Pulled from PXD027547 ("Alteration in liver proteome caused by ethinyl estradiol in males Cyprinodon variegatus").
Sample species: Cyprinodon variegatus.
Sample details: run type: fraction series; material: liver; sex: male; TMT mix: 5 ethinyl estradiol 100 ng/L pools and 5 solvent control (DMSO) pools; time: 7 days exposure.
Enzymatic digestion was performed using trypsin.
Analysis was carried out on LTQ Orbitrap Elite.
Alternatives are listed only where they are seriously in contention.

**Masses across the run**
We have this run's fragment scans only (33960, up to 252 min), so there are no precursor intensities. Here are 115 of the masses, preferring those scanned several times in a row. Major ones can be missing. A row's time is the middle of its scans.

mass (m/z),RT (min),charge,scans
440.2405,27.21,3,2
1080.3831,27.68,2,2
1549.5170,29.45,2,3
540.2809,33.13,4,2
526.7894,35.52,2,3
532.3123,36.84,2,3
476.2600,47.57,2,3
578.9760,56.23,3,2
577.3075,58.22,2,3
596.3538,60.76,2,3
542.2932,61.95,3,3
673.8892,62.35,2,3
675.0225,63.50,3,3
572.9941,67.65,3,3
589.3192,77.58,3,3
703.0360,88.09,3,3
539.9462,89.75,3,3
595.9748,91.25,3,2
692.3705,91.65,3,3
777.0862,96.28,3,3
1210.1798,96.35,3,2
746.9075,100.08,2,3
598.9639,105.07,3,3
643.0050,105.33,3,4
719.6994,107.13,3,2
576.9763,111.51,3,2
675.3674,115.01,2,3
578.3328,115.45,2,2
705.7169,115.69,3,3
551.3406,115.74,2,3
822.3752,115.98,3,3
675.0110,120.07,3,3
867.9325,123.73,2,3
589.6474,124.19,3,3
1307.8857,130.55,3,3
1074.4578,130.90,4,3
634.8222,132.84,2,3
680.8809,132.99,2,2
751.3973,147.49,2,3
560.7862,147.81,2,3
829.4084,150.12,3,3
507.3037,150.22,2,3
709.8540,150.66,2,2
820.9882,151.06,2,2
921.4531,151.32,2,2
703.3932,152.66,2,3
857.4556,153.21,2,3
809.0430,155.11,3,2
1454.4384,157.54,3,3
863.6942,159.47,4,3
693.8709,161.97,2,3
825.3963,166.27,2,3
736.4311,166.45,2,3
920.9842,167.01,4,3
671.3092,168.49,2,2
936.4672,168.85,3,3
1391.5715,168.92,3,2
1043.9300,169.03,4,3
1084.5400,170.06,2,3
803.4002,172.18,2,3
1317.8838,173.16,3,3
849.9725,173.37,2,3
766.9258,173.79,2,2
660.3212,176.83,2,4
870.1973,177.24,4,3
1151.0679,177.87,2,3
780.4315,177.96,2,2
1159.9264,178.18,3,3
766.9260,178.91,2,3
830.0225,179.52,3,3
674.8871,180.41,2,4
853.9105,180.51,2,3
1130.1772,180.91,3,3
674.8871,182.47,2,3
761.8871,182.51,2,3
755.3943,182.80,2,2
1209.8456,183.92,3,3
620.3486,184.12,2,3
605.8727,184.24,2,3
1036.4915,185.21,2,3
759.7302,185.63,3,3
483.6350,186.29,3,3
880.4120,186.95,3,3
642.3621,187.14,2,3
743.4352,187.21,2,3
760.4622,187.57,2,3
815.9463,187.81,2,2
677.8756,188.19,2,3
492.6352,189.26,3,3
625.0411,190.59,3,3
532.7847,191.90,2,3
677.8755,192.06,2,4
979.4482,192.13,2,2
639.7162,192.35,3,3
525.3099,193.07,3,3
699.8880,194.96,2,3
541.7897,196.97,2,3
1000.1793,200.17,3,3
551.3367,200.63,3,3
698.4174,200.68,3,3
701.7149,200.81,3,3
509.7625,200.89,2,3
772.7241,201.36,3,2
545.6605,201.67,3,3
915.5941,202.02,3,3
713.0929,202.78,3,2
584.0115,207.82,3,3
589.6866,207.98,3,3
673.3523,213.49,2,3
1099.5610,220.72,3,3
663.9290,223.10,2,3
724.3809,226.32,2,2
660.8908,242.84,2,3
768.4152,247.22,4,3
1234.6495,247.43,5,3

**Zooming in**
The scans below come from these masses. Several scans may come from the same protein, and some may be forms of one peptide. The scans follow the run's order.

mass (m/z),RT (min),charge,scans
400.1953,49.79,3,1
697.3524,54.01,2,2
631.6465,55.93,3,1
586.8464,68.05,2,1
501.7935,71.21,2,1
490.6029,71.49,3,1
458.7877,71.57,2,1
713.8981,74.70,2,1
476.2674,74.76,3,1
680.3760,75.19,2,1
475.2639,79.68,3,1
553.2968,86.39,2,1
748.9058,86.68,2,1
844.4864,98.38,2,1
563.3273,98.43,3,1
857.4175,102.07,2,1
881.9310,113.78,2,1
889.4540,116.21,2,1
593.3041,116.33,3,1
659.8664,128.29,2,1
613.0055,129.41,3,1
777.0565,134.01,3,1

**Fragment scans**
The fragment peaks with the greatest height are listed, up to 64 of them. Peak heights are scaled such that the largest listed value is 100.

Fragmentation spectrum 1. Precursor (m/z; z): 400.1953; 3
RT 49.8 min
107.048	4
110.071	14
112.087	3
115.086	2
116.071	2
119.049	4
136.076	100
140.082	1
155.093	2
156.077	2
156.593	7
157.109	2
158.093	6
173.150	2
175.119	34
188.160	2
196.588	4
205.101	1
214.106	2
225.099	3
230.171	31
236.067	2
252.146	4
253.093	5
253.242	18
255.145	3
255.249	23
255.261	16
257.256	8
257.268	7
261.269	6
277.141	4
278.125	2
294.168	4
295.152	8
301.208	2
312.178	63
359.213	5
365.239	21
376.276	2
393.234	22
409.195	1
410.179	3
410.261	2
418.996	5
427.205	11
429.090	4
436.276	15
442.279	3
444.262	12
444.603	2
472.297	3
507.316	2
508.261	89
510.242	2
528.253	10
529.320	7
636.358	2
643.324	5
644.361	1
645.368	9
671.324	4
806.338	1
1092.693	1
Labelled peaks:
m/z 110.071: imm H
m/z 112.087: imm R-NH3
m/z 136.076: imm Y
m/z 156.593: y(2)++
m/z 157.109: y(1)-H2O
m/z 158.093: y(1)-NH3
m/z 175.119: y(1)
m/z 205.101: y(3)-H2O++
m/z 214.106: y(3)++
m/z 225.099: int. DH-CO
m/z 230.171: cleaved tag
m/z 253.093: int. DH
m/z 294.168: y(2)-H2O
m/z 295.152: y(2)-NH3
m/z 312.178: y(2)
m/z 365.239: a(1)
m/z 393.234: b(1)
m/z 409.195: y(3)-H2O
m/z 410.179: y(3)-NH3
m/z 427.205: y(3)
m/z 508.261: b(2)
m/z 510.242: y(4)-H2O
m/z 528.253: y(4)
m/z 643.324: a(3)
m/z 671.324: b(3)
m/z 806.338: y(6)
Likeliest peptide: (+229.16)-YDYTDHR, probability 0.99
Protein: Cytochrome P450, family 2, subfamily N, polypeptide 13 (A0A3Q2CA26)

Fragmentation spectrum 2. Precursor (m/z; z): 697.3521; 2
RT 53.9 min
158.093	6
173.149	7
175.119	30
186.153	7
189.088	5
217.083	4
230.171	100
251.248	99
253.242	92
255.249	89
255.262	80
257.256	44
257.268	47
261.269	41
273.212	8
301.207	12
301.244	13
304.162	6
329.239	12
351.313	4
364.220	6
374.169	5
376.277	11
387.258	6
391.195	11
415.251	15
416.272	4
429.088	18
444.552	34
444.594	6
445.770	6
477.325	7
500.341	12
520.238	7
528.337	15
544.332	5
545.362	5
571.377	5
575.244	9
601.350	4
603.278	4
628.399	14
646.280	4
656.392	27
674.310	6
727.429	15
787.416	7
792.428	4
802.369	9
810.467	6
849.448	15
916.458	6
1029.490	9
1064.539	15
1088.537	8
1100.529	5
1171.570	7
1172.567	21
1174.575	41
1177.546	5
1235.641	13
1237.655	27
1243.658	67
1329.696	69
Labelled peaks:
m/z 158.093: y(1)-NH3
m/z 175.119: y(1)
m/z 230.171: cleaved tag
m/z 273.212: a(1)
m/z 301.207: b(1)
m/z 304.162: y(2)
m/z 374.169: y(3)-NH3
m/z 387.258: a(2)
m/z 391.195: y(3)
m/z 415.251: b(2)
m/z 500.341: a(3)
m/z 520.238: y(4)
m/z 528.337: b(3)
m/z 603.278: y(5)-CH4SO
m/z 628.399: a(4)
m/z 656.392: b(4)
m/z 674.310: y(6)-CH4SO
m/z 727.429: b(5)
m/z 802.369: y(7)-CH4SO
m/z 810.467: b(6)-CH4SO
Likeliest peptide: (+229.16)-ANLQAM(+15.99)ESER, probability 0.90
Protein: Medium-chain acyl-CoA ligase ACSF2, mitochondrial (A0A3Q2E2I4)

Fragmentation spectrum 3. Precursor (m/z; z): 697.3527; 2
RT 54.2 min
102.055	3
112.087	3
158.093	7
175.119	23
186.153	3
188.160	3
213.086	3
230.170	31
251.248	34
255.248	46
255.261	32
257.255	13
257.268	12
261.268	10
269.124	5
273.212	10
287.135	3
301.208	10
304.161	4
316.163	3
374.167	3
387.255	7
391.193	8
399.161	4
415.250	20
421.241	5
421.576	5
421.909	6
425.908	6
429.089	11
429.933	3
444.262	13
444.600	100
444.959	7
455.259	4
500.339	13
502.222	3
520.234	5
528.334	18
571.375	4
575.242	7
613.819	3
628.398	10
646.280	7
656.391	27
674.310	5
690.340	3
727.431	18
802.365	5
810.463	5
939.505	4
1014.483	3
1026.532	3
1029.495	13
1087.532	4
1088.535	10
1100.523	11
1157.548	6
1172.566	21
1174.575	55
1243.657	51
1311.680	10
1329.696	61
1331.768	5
Same precursor as scan 2 and at about the same time. Recurring here: that scan's b(2), b(3), b(4), b(5), y(1), y(2), y(3) and y(4).
Labelled peaks:
m/z 102.055: imm E
m/z 112.087: imm R-NH3
m/z 158.093: y(1)-NH3
m/z 175.119: y(1)
m/z 230.170: cleaved tag
m/z 273.212: a(1)
m/z 287.135: y(2)-NH3
m/z 301.208: b(1)
m/z 304.161: y(2)
m/z 374.167: y(3)-NH3
m/z 387.255: a(2)
m/z 391.193: y(3)
m/z 415.250: b(2)
m/z 500.339: a(3)
m/z 502.222: y(4)-H2O
m/z 520.234: y(4)
m/z 528.334: b(3)
m/z 628.398: a(4)
m/z 656.391: b(4)
m/z 674.310: y(6)-CH4SO
m/z 727.431: b(5)
m/z 802.365: y(7)-CH4SO
m/z 810.463: b(6)-CH4SO
m/z 939.505: b(7)-CH4SO
m/z 1029.495: y(9)-CH4SO
Likeliest peptide: (+229.16)-ANLQAM(+15.99)ESER, probability 0.99
Protein: Medium-chain acyl-CoA ligase ACSF2, mitochondrial (A0A3Q2E2I4)

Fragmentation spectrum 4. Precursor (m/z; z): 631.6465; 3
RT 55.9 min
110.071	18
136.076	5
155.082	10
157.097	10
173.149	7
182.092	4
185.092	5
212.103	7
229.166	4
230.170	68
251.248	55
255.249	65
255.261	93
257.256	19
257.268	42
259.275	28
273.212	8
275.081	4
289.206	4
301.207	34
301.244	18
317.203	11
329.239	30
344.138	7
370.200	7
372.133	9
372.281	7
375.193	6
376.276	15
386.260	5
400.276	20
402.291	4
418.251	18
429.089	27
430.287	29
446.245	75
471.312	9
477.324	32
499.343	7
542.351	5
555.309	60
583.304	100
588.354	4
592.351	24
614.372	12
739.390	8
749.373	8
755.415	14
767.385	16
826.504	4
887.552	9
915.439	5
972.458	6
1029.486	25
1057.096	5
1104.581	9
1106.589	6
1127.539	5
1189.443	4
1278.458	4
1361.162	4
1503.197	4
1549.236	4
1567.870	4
Labelled peaks:
m/z 110.071: imm H
m/z 136.076: imm Y
m/z 212.103: int. PGG
m/z 230.170: cleaved tag
m/z 275.081: int. GGC(+57.02)
m/z 289.206: a(1)
m/z 317.203: b(1)
m/z 372.133: int. PGGC(+57.02)
m/z 375.193: b(5)-H2O++
m/z 376.276: y(1)
m/z 418.251: a(2)
m/z 446.245: b(2)
m/z 477.324: y(2)
m/z 555.309: a(3)
m/z 583.304: b(3)
m/z 592.351: y(3)
m/z 739.390: a(5)
m/z 749.373: b(5)-H2O
m/z 755.415: y(4)
m/z 767.385: b(5)
m/z 915.439: y(5)
m/z 972.458: y(6)
m/z 1029.486: y(7)
Likeliest peptide: (+229.16)-SEHPSPGGC(+57.02)YDTK(+229.16), probability 0.99
Protein: Phospholipase B-like (A0A3Q2E1D8)

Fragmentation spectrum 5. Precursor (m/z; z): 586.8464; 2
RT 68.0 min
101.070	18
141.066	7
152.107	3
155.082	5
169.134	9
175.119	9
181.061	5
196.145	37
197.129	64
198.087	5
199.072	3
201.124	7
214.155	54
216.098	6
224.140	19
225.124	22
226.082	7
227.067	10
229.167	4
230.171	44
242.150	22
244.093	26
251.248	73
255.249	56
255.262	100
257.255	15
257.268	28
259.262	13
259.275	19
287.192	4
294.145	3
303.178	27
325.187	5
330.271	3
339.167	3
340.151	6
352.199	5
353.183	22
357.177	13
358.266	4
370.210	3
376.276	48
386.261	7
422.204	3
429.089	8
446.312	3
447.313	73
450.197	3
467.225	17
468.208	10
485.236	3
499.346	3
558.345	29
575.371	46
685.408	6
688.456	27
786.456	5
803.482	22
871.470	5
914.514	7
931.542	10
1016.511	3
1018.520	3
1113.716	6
Labelled peaks:
m/z 101.070: a(1)
m/z 214.155: a(2)
m/z 216.098: int. QD-CO
m/z 224.140: b(2)-H2O
m/z 225.124: b(2)-NH3
m/z 230.171: cleaved tag
m/z 242.150: b(2)
m/z 244.093: int. QD
m/z 352.199: b(3)-H2O
m/z 353.183: b(3)-NH3
m/z 357.177: int. LQD
m/z 358.266: y(1)-H2O
m/z 370.210: b(3)
m/z 376.276: y(1)
m/z 447.313: y(2)
m/z 467.225: b(4)-H2O
m/z 468.208: b(4)-NH3
m/z 485.236: b(4)
m/z 558.345: y(3)-NH3
m/z 575.371: y(3)
m/z 688.456: y(4)
m/z 786.456: y(5)-NH3
m/z 803.482: y(5)
m/z 914.514: y(6)-NH3
m/z 931.542: y(6)
Likeliest peptide: QLQDLQAK(+229.16), probability 0.99
Protein: Medium-chain acyl-CoA ligase ACSF2, mitochondrial (A0A3Q2E2I4)

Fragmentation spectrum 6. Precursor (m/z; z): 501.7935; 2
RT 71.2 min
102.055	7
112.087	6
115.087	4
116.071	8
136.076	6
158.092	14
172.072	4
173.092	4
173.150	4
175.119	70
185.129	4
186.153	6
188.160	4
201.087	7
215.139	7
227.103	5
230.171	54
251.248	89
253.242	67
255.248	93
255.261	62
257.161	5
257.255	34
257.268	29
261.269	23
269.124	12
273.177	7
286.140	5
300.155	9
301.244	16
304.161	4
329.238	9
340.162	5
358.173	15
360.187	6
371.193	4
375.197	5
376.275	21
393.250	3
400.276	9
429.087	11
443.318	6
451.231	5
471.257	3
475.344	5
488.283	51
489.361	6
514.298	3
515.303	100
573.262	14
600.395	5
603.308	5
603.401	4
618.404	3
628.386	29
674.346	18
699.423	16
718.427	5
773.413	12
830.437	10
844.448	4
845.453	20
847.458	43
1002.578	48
Labelled peaks:
m/z 102.055: imm E
m/z 112.087: imm R-NH3
m/z 158.092: y(1)-NH3
m/z 175.119: y(1)
m/z 230.171: cleaved tag
m/z 300.155: int. ADI
m/z 301.244: a(1)
m/z 304.161: y(2)
m/z 329.238: b(1)
m/z 358.173: y(3)-NH3
m/z 371.193: int. ADIA
m/z 375.197: y(3)
m/z 400.276: b(2)
m/z 471.257: y(4)-NH3
m/z 488.283: y(4)
m/z 515.303: b(3)
m/z 600.395: a(4)
m/z 603.308: y(5)
m/z 628.386: b(4)
m/z 674.346: y(6)
m/z 699.423: b(5)
m/z 1002.578: p
Likeliest peptide: (+229.16)-VADIAER, probability 0.99
Protein: Alanine--glyoxylate aminotransferase (A0A3Q2FHK7)

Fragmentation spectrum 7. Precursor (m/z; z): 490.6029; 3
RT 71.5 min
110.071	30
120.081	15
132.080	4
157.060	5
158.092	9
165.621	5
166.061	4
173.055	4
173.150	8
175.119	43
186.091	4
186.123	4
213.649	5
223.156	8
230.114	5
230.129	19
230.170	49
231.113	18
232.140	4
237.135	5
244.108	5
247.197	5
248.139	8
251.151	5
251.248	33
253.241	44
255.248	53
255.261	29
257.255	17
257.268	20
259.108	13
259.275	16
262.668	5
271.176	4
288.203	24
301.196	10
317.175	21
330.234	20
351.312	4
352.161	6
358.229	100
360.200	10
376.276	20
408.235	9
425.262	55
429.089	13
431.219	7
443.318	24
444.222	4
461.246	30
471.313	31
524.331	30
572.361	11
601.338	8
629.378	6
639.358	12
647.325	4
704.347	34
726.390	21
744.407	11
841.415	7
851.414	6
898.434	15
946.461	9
Labelled peaks:
m/z 110.071: imm H
m/z 158.092: y(1)-NH3
m/z 173.055: int. GN(+0.98)
m/z 175.119: y(1)
m/z 223.156: int. HL-CO
m/z 230.170: cleaved tag
m/z 237.135: int. VH
m/z 251.151: int. HL
m/z 262.668: y(4)++
m/z 271.176: y(2)-NH3
m/z 288.203: y(2)
m/z 330.234: a(1)
m/z 352.161: int. DVH
m/z 358.229: b(1)
m/z 408.235: y(3)-NH3
m/z 425.262: y(3)
m/z 443.318: a(2)
m/z 471.313: b(2)
m/z 524.331: y(4)
m/z 572.361: b(3)
m/z 629.378: b(4)
m/z 639.358: y(5)
m/z 726.390: y(6)
m/z 744.407: b(5)
m/z 841.415: y(7)
m/z 898.434: y(8)
m/z 946.461: b(7)
Likeliest peptide: (+229.16)-QITGN(+0.98)SDVHLR, probability 0.99
Protein: Zgc:64106 (A0A3Q2EBU8)

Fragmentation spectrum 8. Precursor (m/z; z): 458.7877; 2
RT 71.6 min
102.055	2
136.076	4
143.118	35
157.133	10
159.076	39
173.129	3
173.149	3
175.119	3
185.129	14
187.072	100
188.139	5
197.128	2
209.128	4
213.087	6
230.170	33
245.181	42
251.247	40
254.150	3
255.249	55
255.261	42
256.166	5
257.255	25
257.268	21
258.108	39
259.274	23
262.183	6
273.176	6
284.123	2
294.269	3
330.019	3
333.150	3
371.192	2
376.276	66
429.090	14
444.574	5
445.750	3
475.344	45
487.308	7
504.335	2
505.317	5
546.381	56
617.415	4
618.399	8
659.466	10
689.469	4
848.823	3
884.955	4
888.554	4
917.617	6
Labelled peaks:
m/z 157.133: int. AL-CO
m/z 159.076: a(2)
m/z 185.129: int. AL
m/z 187.072: b(2)
m/z 230.170: cleaved tag
m/z 256.166: int. AAL
m/z 258.108: b(3)
m/z 371.192: b(4)
m/z 376.276: y(1)
m/z 475.344: y(2)
m/z 546.381: y(3)
m/z 659.466: y(4)
Likeliest peptide: DAALAVK(+229.16), probability 0.95
Protein: Zgc:64106 (A0A3Q2EBU8)

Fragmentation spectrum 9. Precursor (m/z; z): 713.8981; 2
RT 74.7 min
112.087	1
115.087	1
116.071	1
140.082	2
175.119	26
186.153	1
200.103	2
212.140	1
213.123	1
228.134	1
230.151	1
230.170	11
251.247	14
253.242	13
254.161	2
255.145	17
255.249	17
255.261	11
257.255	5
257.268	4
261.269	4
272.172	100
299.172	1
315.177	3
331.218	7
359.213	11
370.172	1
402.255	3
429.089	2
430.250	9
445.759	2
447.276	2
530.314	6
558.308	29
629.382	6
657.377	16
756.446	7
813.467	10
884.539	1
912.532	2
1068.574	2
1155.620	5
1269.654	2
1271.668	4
Labelled peaks:
m/z 112.087: imm R-NH3
m/z 175.119: y(1)
m/z 200.103: int. AQ
m/z 228.134: int. QV
m/z 230.170: cleaved tag
m/z 254.161: y(2)-H2O
m/z 255.145: y(2)-NH3
m/z 272.172: y(2)
m/z 299.172: int. AQV
m/z 331.218: a(1)
m/z 359.213: b(1)
m/z 370.172: y(3)-NH3
m/z 402.255: a(2)
m/z 430.250: b(2)
m/z 530.314: a(3)
m/z 558.308: b(3)
m/z 629.382: a(4)
m/z 657.377: b(4)
m/z 756.446: b(5)
m/z 813.467: b(6)
m/z 884.539: a(7)
m/z 912.532: b(7)
m/z 1068.574: y(10)
m/z 1155.620: b(9)
Likeliest peptide: (+229.16)-EAQVVGVQDPR, probability 0.99
Protein: Medium-chain acyl-CoA ligase ACSF2, mitochondrial (A0A3Q2E2I4)

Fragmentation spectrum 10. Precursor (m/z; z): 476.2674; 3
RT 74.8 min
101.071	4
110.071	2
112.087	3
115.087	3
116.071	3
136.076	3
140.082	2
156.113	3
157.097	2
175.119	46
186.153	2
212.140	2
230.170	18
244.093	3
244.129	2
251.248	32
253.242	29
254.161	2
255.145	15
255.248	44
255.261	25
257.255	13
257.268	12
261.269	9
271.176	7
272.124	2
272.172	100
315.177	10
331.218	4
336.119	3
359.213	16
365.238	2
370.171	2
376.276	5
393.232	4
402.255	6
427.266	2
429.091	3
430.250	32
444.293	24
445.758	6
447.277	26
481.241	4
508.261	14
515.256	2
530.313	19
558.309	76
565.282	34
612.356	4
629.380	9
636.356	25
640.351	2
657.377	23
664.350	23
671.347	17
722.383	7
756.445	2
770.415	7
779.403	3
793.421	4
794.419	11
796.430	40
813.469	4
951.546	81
Same neutral mass as scan 9, in a different charge state and at about the same time. The peaks in common include scan 9's b(1), b(2), b(3), b(4), b(5), b(6), y(1) and y(2).
Labelled peaks:
m/z 101.071: imm Q
m/z 112.087: imm R-NH3
m/z 157.097: int. VG
m/z 175.119: y(1)
m/z 230.170: cleaved tag
m/z 244.093: int. QD
m/z 254.161: y(2)-H2O
m/z 255.145: y(2)-NH3
m/z 272.172: y(2)
m/z 331.218: a(1)
m/z 359.213: b(1)
m/z 370.171: y(3)-NH3
m/z 402.255: a(2)
m/z 430.250: b(2)
m/z 515.256: y(4)
m/z 530.313: a(3)
m/z 558.309: b(3)
m/z 629.380: a(4)
m/z 640.351: b(4)-NH3
m/z 657.377: b(4)
m/z 671.347: y(6)
m/z 756.445: b(5)
m/z 770.415: y(7)
m/z 813.469: b(6)
Likeliest peptide: (+229.16)-EAQVVGVQDPR, probability 0.99
Protein: Medium-chain acyl-CoA ligase ACSF2, mitochondrial (A0A3Q2E2I4)

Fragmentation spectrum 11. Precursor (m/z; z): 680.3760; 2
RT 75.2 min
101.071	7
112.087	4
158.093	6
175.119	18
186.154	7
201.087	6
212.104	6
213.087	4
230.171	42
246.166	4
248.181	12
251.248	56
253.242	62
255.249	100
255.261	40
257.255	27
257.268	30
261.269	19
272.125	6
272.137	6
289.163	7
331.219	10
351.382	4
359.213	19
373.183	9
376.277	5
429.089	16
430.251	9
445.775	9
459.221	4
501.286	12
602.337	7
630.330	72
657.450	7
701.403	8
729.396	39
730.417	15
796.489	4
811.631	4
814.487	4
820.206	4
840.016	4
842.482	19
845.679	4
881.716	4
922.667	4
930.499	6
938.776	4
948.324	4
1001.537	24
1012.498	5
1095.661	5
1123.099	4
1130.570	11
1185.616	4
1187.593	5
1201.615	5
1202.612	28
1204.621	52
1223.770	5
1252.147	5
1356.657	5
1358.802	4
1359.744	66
Labelled peaks:
m/z 101.071: imm Q
m/z 112.087: imm R-NH3
m/z 158.093: y(1)-NH3
m/z 175.119: y(1)
m/z 230.171: cleaved tag
m/z 272.125: int. AAE
m/z 272.137: y(2)-NH3
m/z 289.163: y(2)
m/z 331.219: a(1)
m/z 359.213: b(1)
m/z 373.183: y(3)-NH3
m/z 430.251: b(2)
m/z 501.286: b(3)
m/z 602.337: a(4)
m/z 630.330: b(4)
m/z 701.403: a(5)
m/z 729.396: b(5)
m/z 730.417: y(6)
m/z 814.487: a(6)
m/z 842.482: b(6)
m/z 930.499: y(8)
m/z 1001.537: y(9)
m/z 1359.744: p
Likeliest peptide: (+229.16)-EAAEVLQTNR, probability 0.99
Protein: NEDD8-conjugating enzyme UBC12 (A0A3Q2CWW1)

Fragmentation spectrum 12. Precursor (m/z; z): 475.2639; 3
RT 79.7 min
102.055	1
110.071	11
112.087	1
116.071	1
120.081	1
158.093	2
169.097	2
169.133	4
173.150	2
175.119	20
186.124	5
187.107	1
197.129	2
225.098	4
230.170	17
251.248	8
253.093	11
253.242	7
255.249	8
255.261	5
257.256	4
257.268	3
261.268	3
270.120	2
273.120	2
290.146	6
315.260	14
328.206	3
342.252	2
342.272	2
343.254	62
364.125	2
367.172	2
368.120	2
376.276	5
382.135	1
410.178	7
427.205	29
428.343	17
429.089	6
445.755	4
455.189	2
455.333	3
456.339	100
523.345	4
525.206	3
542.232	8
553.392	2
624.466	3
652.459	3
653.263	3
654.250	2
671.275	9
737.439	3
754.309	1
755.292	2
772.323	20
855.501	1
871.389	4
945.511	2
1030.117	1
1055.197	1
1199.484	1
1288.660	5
Labelled peaks:
m/z 102.055: imm E
m/z 110.071: imm H
m/z 112.087: imm R-NH3
m/z 158.093: y(1)-NH3
m/z 169.133: int. PV-CO
m/z 175.119: y(1)
m/z 197.129: int. PV
m/z 225.098: int. DH-CO
m/z 230.170: cleaved tag
m/z 253.093: int. DH
m/z 273.120: y(2)-NH3
m/z 290.146: y(2)
m/z 315.260: a(1)
m/z 343.254: b(1)
m/z 364.125: int. EDH-H2O
m/z 368.120: int. DHD
m/z 382.135: int. EDH
m/z 410.178: y(3)-NH3
m/z 427.205: y(3)
m/z 428.343: a(2)
m/z 456.339: b(2)
m/z 525.206: y(4)-NH3
m/z 542.232: y(4)
m/z 553.392: b(3)
m/z 624.466: a(4)
m/z 652.459: b(4)
m/z 653.263: y(5)-H2O
m/z 654.250: y(5)-NH3
m/z 671.275: y(5)
m/z 754.309: y(6)-H2O
m/z 755.292: y(6)-NH3
m/z 772.323: y(6)
m/z 871.389: y(7)
Likeliest peptide: (+229.16)-LIPVTEDHDR, probability 0.99
Protein: Biliverdin reductase B (A0A3Q2E5V0)

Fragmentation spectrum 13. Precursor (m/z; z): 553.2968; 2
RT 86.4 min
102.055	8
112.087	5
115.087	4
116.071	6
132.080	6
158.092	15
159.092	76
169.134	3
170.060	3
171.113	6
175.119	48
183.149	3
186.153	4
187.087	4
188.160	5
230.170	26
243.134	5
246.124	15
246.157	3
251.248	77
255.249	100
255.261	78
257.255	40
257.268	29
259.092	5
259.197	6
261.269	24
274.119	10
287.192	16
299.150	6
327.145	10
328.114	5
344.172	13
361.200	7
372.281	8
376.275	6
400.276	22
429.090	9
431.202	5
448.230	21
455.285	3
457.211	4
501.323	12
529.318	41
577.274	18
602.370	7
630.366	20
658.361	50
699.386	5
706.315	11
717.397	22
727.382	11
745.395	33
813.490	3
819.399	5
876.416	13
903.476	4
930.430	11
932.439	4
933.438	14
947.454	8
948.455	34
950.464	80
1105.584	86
Labelled peaks:
m/z 102.055: imm E
m/z 112.087: imm R-NH3
m/z 158.092: y(1)-NH3
m/z 159.092: imm W
m/z 175.119: y(1)
m/z 230.170: cleaved tag
m/z 259.197: a(1)
m/z 287.192: b(1)
m/z 344.172: y(2)-NH3
m/z 361.200: y(2)
m/z 372.281: a(2)
m/z 400.276: b(2)
m/z 431.202: y(3)-NH3
m/z 448.230: y(3)
m/z 501.323: a(3)
m/z 529.318: b(3)
m/z 577.274: y(4)
m/z 630.366: a(4)
m/z 658.361: b(4)
m/z 706.315: y(5)
m/z 717.397: a(5)
m/z 727.382: b(5)-H2O
m/z 745.395: b(5)
m/z 819.399: y(6)
m/z 1105.584: p
Likeliest peptide: (+229.16)-GLEESWR, probability 0.99
Protein: Alanine--glyoxylate aminotransferase (A0A3Q2FHK7)

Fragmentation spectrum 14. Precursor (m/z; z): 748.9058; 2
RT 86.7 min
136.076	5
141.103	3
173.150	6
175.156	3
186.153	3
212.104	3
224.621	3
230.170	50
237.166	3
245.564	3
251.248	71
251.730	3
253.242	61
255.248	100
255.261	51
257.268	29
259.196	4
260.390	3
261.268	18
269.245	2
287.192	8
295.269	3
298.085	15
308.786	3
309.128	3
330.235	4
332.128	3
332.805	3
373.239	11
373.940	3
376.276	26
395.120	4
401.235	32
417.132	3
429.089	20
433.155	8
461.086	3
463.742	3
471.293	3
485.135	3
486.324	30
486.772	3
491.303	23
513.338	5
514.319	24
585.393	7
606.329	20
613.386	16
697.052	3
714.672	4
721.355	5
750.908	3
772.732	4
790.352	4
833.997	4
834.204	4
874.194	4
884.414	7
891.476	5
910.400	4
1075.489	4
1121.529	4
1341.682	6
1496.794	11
Labelled peaks:
m/z 136.076: imm Y
m/z 230.170: cleaved tag
m/z 259.196: a(1)
m/z 287.192: b(1)
m/z 373.239: a(2)
m/z 376.276: y(1)
m/z 401.235: b(2)
m/z 486.324: a(3)
m/z 491.303: y(2)
m/z 514.319: b(3)
m/z 585.393: a(4)
m/z 606.329: y(3)
m/z 613.386: b(4)
m/z 721.355: y(4)
m/z 884.414: y(5)
m/z 891.476: b(6)
m/z 1121.529: b(8)
m/z 1496.794: p
Likeliest peptide: (+229.16)-GNIVYDN(+0.98)DK(+229.16), probability 0.99
Protein: Probable imidazolonepropionase (A0A3Q2FY18)

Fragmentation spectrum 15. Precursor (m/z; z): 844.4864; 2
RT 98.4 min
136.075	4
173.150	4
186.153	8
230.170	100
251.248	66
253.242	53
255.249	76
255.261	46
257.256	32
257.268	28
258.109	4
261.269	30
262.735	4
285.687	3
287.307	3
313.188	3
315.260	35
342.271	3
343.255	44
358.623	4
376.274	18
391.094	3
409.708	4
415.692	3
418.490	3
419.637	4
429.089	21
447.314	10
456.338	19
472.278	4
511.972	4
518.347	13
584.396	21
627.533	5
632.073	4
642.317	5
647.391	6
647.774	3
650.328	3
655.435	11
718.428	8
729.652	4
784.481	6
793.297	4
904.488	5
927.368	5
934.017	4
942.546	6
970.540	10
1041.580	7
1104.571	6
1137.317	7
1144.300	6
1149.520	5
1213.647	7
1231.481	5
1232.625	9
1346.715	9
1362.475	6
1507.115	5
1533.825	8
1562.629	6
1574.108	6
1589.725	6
Labelled peaks:
m/z 230.170: cleaved tag
m/z 258.109: int. AEG
m/z 313.188: int. IQA
m/z 315.260: a(1)
m/z 343.255: b(1)
m/z 376.274: y(1)
m/z 447.314: y(2)
m/z 456.338: b(2)
m/z 518.347: y(3)
m/z 584.396: b(3)
m/z 647.391: y(4)
m/z 655.435: b(4)
m/z 718.428: y(5)
m/z 784.481: b(5)
m/z 904.488: y(7)
m/z 942.546: a(7)
m/z 970.540: b(7)
m/z 1041.580: b(8)
m/z 1104.571: y(9)
m/z 1232.625: y(10)
Likeliest peptide: (+229.16)-IIQAEGEAEAAK(+229.16), probability 0.99
Protein: Prohibitin (A0A3Q2DDT2)

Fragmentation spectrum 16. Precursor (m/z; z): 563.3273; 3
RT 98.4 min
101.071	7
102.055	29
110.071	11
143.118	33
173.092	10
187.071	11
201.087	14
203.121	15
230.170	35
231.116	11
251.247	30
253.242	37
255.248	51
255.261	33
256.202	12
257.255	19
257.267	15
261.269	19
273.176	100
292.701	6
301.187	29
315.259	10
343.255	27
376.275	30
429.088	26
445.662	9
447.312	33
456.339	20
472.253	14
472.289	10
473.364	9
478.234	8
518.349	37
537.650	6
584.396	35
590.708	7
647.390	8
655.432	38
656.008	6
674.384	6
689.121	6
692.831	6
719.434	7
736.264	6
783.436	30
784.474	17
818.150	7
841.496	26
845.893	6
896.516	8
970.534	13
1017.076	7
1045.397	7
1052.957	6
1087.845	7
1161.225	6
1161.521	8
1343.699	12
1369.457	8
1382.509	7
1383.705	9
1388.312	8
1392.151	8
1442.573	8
The same neutral mass as scan 15, in a different charge state and at about the same time. Recurring here: scan 15's b(3), b(4), b(5), b(7), y(1), y(2), y(3) and y(4).
Labelled peaks:
m/z 101.071: imm Q
m/z 102.055: imm E
m/z 230.170: cleaved tag
m/z 315.259: a(1)
m/z 343.255: b(1)
m/z 376.275: y(1)
m/z 447.312: y(2)
m/z 456.339: b(2)
m/z 518.349: y(3)
m/z 584.396: b(3)
m/z 647.390: y(4)
m/z 655.432: b(4)
m/z 784.474: b(5)
m/z 841.496: b(6)
m/z 970.534: b(7)
Likeliest peptide: (+229.16)-IIQAEGEAEAAK(+229.16), probability 0.99
Protein: Prohibitin (A0A3Q2DDT2)

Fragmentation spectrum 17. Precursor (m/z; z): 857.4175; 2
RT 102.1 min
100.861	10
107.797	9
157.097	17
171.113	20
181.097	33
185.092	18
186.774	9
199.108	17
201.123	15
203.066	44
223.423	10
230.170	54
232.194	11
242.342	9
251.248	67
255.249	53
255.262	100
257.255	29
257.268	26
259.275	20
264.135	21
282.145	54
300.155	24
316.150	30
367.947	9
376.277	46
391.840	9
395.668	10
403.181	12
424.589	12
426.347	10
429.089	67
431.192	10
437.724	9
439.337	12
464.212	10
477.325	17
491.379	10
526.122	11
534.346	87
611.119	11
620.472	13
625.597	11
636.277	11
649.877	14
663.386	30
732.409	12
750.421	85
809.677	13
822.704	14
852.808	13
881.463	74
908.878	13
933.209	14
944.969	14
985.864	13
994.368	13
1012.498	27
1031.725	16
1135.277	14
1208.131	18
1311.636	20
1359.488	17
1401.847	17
Labelled peaks:
m/z 203.066: b(2)
m/z 230.170: cleaved tag
m/z 282.145: int. PTT-H2O
m/z 300.155: int. PTT
m/z 316.150: b(3)
m/z 376.277: y(1)
m/z 403.181: b(4)
m/z 477.325: y(2)
m/z 534.346: y(3)
m/z 663.386: y(4)
m/z 732.409: y(5)-H2O
m/z 750.421: y(5)
m/z 881.463: y(6)
m/z 1012.498: y(7)
m/z 1311.636: y(10)
Likeliest peptide: SDLSPTTMMSEGTK(+229.16), probability 0.99
Protein: Biliverdin reductase B (A0A3Q2E5V0)

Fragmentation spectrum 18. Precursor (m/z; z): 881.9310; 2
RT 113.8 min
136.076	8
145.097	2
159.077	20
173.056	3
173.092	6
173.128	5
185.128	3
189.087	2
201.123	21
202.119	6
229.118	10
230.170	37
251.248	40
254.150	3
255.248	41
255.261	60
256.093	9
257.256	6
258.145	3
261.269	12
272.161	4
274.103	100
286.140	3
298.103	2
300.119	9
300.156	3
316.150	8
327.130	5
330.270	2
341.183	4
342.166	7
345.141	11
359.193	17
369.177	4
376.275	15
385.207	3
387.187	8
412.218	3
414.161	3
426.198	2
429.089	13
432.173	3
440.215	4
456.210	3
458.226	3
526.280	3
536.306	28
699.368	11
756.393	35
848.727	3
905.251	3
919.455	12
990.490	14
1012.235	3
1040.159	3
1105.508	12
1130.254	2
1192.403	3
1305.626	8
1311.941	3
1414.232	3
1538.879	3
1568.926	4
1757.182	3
Labelled peaks:
m/z 136.076: imm Y
m/z 159.077: b(2)
m/z 173.056: int. GD
m/z 173.128: int. SL-CO
m/z 185.128: int. IA
m/z 201.123: int. SL
m/z 229.118: int. DI
m/z 230.170: cleaved tag
m/z 254.150: int. IAS-H2O
m/z 256.093: b(3)-H2O
m/z 272.161: int. IAS
m/z 274.103: b(3)
m/z 286.140: int. GDI
m/z 300.156: int. DIA
m/z 316.150: int. SLD
m/z 359.193: a(4)
m/z 369.177: b(4)-H2O
m/z 376.275: y(1)
m/z 387.187: b(4)
m/z 440.215: b(5)-H2O
m/z 458.226: b(5)
m/z 536.306: y(2)
m/z 699.368: y(3)
m/z 756.393: y(4)
m/z 919.455: y(5)
m/z 990.490: y(6)
m/z 1105.508: y(7)
m/z 1305.626: y(9)
Likeliest peptide: TGDIASLDAYGYC(+57.02)K(+229.16), probability 0.99
Protein: Medium-chain acyl-CoA ligase ACSF2, mitochondrial (A0A3Q2E2I4)

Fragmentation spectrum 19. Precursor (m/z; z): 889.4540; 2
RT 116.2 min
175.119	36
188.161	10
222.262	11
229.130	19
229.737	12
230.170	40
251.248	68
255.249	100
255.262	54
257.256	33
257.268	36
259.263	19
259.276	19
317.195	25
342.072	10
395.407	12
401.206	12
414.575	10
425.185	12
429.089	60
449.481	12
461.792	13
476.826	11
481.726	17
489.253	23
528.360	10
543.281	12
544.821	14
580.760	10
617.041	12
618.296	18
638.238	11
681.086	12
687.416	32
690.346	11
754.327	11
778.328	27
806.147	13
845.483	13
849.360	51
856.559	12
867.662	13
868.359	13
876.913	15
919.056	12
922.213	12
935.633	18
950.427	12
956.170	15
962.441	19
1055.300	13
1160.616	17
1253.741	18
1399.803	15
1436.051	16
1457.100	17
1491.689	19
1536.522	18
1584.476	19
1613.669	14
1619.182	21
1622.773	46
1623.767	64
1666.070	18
Labelled peaks:
m/z 175.119: y(1)
m/z 229.130: y(2)-NH3
m/z 230.170: cleaved tag
m/z 317.195: y(3)
m/z 401.206: int. AIES
m/z 489.253: b(3)
m/z 618.296: b(4)
m/z 687.416: y(7)
m/z 778.328: b(5)
m/z 849.360: b(6)
m/z 962.441: b(7)
m/z 1160.616: y(11)
Likeliest peptide: (+229.16)-GSDEC(+57.02)AIESIAVAAR, probability 0.99
Protein: Dipeptidyl peptidase 1 (A0A3Q2G0X3)

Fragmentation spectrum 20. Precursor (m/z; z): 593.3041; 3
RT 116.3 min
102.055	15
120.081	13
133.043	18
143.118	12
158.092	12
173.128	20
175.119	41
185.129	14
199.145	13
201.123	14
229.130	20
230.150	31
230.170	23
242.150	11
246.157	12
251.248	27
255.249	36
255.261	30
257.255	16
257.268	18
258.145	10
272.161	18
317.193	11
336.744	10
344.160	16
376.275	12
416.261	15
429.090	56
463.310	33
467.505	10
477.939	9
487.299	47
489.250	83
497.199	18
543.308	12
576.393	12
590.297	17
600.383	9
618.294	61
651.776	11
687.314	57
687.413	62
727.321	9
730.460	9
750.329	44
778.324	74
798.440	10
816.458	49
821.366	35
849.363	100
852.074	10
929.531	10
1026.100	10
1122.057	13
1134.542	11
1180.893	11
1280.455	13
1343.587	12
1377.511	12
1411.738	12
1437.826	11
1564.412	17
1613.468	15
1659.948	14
Same neutral mass as scan 19, at another charge and at about the same time. The peaks in common include that scan's b(3), b(4), b(5), b(6), y(1), y(3) and y(7).
Labelled peaks:
m/z 102.055: imm E
m/z 133.043: imm C(cam)
m/z 158.092: y(1)-NH3
m/z 173.128: int. SI-CO
m/z 175.119: y(1)
m/z 185.129: int. AI
m/z 201.123: int. SI
m/z 229.130: y(2)-NH3
m/z 230.170: cleaved tag
m/z 242.150: int. AVA
m/z 246.157: y(2)
m/z 272.161: int. SIA
m/z 317.193: y(3)
m/z 416.261: y(4)
m/z 487.299: y(5)
m/z 489.250: b(3)
m/z 590.297: a(4)
m/z 600.383: y(6)
m/z 618.294: b(4)
m/z 687.413: y(7)
m/z 750.329: a(5)
m/z 778.324: b(5)
m/z 798.440: y(8)-H2O
m/z 816.458: y(8)
m/z 821.366: a(6)
m/z 849.363: b(6)
Likeliest peptide: (+229.16)-GSDEC(+57.02)AIESIAVAAR, probability 0.99
Protein: Dipeptidyl peptidase 1 (A0A3Q2G0X3)

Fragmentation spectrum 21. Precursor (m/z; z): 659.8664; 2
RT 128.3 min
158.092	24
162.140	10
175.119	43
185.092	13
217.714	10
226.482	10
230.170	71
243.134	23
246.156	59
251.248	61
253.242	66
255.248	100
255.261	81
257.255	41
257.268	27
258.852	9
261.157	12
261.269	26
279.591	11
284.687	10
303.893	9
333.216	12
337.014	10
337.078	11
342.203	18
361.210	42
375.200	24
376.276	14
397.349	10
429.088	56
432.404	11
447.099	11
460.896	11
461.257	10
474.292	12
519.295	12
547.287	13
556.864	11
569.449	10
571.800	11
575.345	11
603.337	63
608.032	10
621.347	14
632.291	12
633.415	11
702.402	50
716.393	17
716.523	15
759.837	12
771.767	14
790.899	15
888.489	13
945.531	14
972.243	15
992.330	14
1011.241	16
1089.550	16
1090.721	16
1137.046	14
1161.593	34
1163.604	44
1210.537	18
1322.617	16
Labelled peaks:
m/z 158.092: y(1)-NH3
m/z 175.119: y(1)
m/z 230.170: cleaved tag
m/z 246.156: y(2)
m/z 333.216: a(1)
m/z 342.203: int. LEV
m/z 361.210: b(1)
m/z 375.200: y(3)
m/z 474.292: b(2)
m/z 575.345: a(3)
m/z 603.337: b(3)
m/z 702.402: b(4)
m/z 716.393: y(6)
Likeliest peptide: (+229.16)-MLEVIEEAR, probability 0.99
Protein: Probable imidazolonepropionase (A0A3Q2FY18)

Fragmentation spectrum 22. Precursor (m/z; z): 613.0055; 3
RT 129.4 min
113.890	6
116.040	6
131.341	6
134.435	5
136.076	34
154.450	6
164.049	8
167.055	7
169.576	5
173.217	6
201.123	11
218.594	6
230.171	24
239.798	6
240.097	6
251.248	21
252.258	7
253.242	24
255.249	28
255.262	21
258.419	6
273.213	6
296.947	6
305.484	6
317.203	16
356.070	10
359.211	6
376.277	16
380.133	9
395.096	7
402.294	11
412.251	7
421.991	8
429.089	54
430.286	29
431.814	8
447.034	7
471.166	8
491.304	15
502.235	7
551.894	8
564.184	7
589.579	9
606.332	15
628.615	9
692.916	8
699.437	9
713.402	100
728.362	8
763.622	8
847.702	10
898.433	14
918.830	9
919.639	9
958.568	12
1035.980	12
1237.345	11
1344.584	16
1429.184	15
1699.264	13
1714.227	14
Labelled peaks:
m/z 136.076: imm Y
m/z 230.171: cleaved tag
m/z 317.203: b(1)
m/z 376.277: y(1)
m/z 402.294: a(2)
m/z 430.286: b(2)
m/z 491.304: y(2)
m/z 606.332: y(3)
m/z 713.402: b(5)
m/z 898.433: y(5)
Likeliest peptide: (+229.16)-SIPADIIYEDDK(+229.16), probability 0.99
Protein: Histidine triad nucleotide binding protein 2 (A0A3Q2D3Z7)

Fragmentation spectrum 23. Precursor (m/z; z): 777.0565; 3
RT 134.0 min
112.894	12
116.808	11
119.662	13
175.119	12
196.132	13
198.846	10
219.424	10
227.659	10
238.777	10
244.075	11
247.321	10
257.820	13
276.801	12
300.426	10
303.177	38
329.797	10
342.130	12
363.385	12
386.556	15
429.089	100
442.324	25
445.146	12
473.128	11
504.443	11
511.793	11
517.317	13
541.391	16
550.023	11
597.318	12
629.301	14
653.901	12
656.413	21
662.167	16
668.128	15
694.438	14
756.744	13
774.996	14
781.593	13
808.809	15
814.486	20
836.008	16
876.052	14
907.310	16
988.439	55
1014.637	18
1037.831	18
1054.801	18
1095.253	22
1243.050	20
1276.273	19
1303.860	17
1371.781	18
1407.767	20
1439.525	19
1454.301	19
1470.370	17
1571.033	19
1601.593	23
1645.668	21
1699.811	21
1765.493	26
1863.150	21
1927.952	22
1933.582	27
Labelled peaks:
m/z 175.119: y(1)
m/z 303.177: y(2)
m/z 442.324: b(2)
m/z 541.391: b(3)
m/z 629.301: y(5)
m/z 656.413: b(4)
m/z 814.486: b(6)
m/z 988.439: y(8)
Likeliest peptide: (+229.16)-LVVDGTPEDSVPFDNPDQR, probability 0.90
Protein: Carbamoyl-phosphate synthase small subunit N-terminal domain-containing protein (A0A3Q2G068)

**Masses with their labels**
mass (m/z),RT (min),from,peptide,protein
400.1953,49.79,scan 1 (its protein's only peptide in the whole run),(+229.16)-YDYTDHR,"Cytochrome P450, family 2, subfamily N, polypeptide 13 (A0A3Q2CA26) (rests on one peptide)"
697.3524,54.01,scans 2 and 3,(+229.16)-ANLQAM(+15.99)ESER,"Medium-chain acyl-CoA ligase ACSF2, mitochondrial (A0A3Q2E2I4)"
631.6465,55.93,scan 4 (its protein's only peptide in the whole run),(+229.16)-SEHPSPGGC(+57.02)YDTK(+229.16),Phospholipase B-like (A0A3Q2E1D8) (rests on one peptide)
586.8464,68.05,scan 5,QLQDLQAK(+229.16),"Medium-chain acyl-CoA ligase ACSF2, mitochondrial (A0A3Q2E2I4)"
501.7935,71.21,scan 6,(+229.16)-VADIAER,Alanine--glyoxylate aminotransferase (A0A3Q2FHK7)
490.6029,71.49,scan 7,(+229.16)-QITGN(+0.98)SDVHLR,Zgc:64106 (A0A3Q2EBU8)
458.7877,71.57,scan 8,DAALAVK(+229.16),Zgc:64106 (A0A3Q2EBU8)
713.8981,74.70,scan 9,(+229.16)-EAQVVGVQDPR,"Medium-chain acyl-CoA ligase ACSF2, mitochondrial (A0A3Q2E2I4)"
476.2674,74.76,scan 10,(+229.16)-EAQVVGVQDPR,"Medium-chain acyl-CoA ligase ACSF2, mitochondrial (A0A3Q2E2I4)"
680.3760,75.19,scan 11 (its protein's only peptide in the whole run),(+229.16)-EAAEVLQTNR,NEDD8-conjugating enzyme UBC12 (A0A3Q2CWW1) (rests on one peptide)
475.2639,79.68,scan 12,(+229.16)-LIPVTEDHDR,Biliverdin reductase B (A0A3Q2E5V0)
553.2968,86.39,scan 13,(+229.16)-GLEESWR,Alanine--glyoxylate aminotransferase (A0A3Q2FHK7)
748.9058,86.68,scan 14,(+229.16)-GNIVYDN(+0.98)DK(+229.16),Probable imidazolonepropionase (A0A3Q2FY18)
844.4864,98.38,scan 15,(+229.16)-IIQAEGEAEAAK(+229.16),Prohibitin (A0A3Q2DDT2)
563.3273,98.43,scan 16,(+229.16)-IIQAEGEAEAAK(+229.16),Prohibitin (A0A3Q2DDT2)
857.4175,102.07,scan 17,SDLSPTTMMSEGTK(+229.16),Biliverdin reductase B (A0A3Q2E5V0)
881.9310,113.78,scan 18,TGDIASLDAYGYC(+57.02)K(+229.16),"Medium-chain acyl-CoA ligase ACSF2, mitochondrial (A0A3Q2E2I4)"
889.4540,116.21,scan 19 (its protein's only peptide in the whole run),(+229.16)-GSDEC(+57.02)AIESIAVAAR,Dipeptidyl peptidase 1 (A0A3Q2G0X3) (rests on one peptide)
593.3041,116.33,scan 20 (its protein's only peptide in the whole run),(+229.16)-GSDEC(+57.02)AIESIAVAAR,Dipeptidyl peptidase 1 (A0A3Q2G0X3) (rests on one peptide)
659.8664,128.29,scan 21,(+229.16)-MLEVIEEAR,Probable imidazolonepropionase (A0A3Q2FY18)
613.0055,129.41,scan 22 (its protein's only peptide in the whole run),(+229.16)-SIPADIIYEDDK(+229.16),Histidine triad nucleotide binding protein 2 (A0A3Q2D3Z7) (rests on one peptide)
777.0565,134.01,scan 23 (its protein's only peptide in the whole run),(+229.16)-LVVDGTPEDSVPFDNPDQR,Carbamoyl-phosphate synthase small subunit N-terminal domain-containing protein (A0A3Q2G068) (rests on one peptide)

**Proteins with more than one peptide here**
- Scans 2, 3, 5, 9, 10 and 18: 4 peptides of Medium-chain acyl-CoA ligase ACSF2, mitochondrial (A0A3Q2E2I4). These scans cover residues 241-248, 335-344, 486-499 and 532-542 of its 609 residues.
- Scans 6 and 13: 2 peptides of Alanine--glyoxylate aminotransferase (A0A3Q2FHK7). These scans cover residues 148-154 and 320-326 of its 429 residues.
- Scans 7 and 8: 2 peptides of Zgc:64106 (A0A3Q2EBU8). These scans cover residues 88-98 and 303-309 of its 321 residues.
- Scans 12 and 17: 2 peptides of Biliverdin reductase B (A0A3Q2E5V0). These scans cover residues 80-93 and 126-135 of its 207 residues.
- Scans 14 and 21: 2 peptides of Probable imidazolonepropionase (A0A3Q2FY18). These scans cover residues 169-177 and 388-396 of its 400 residues.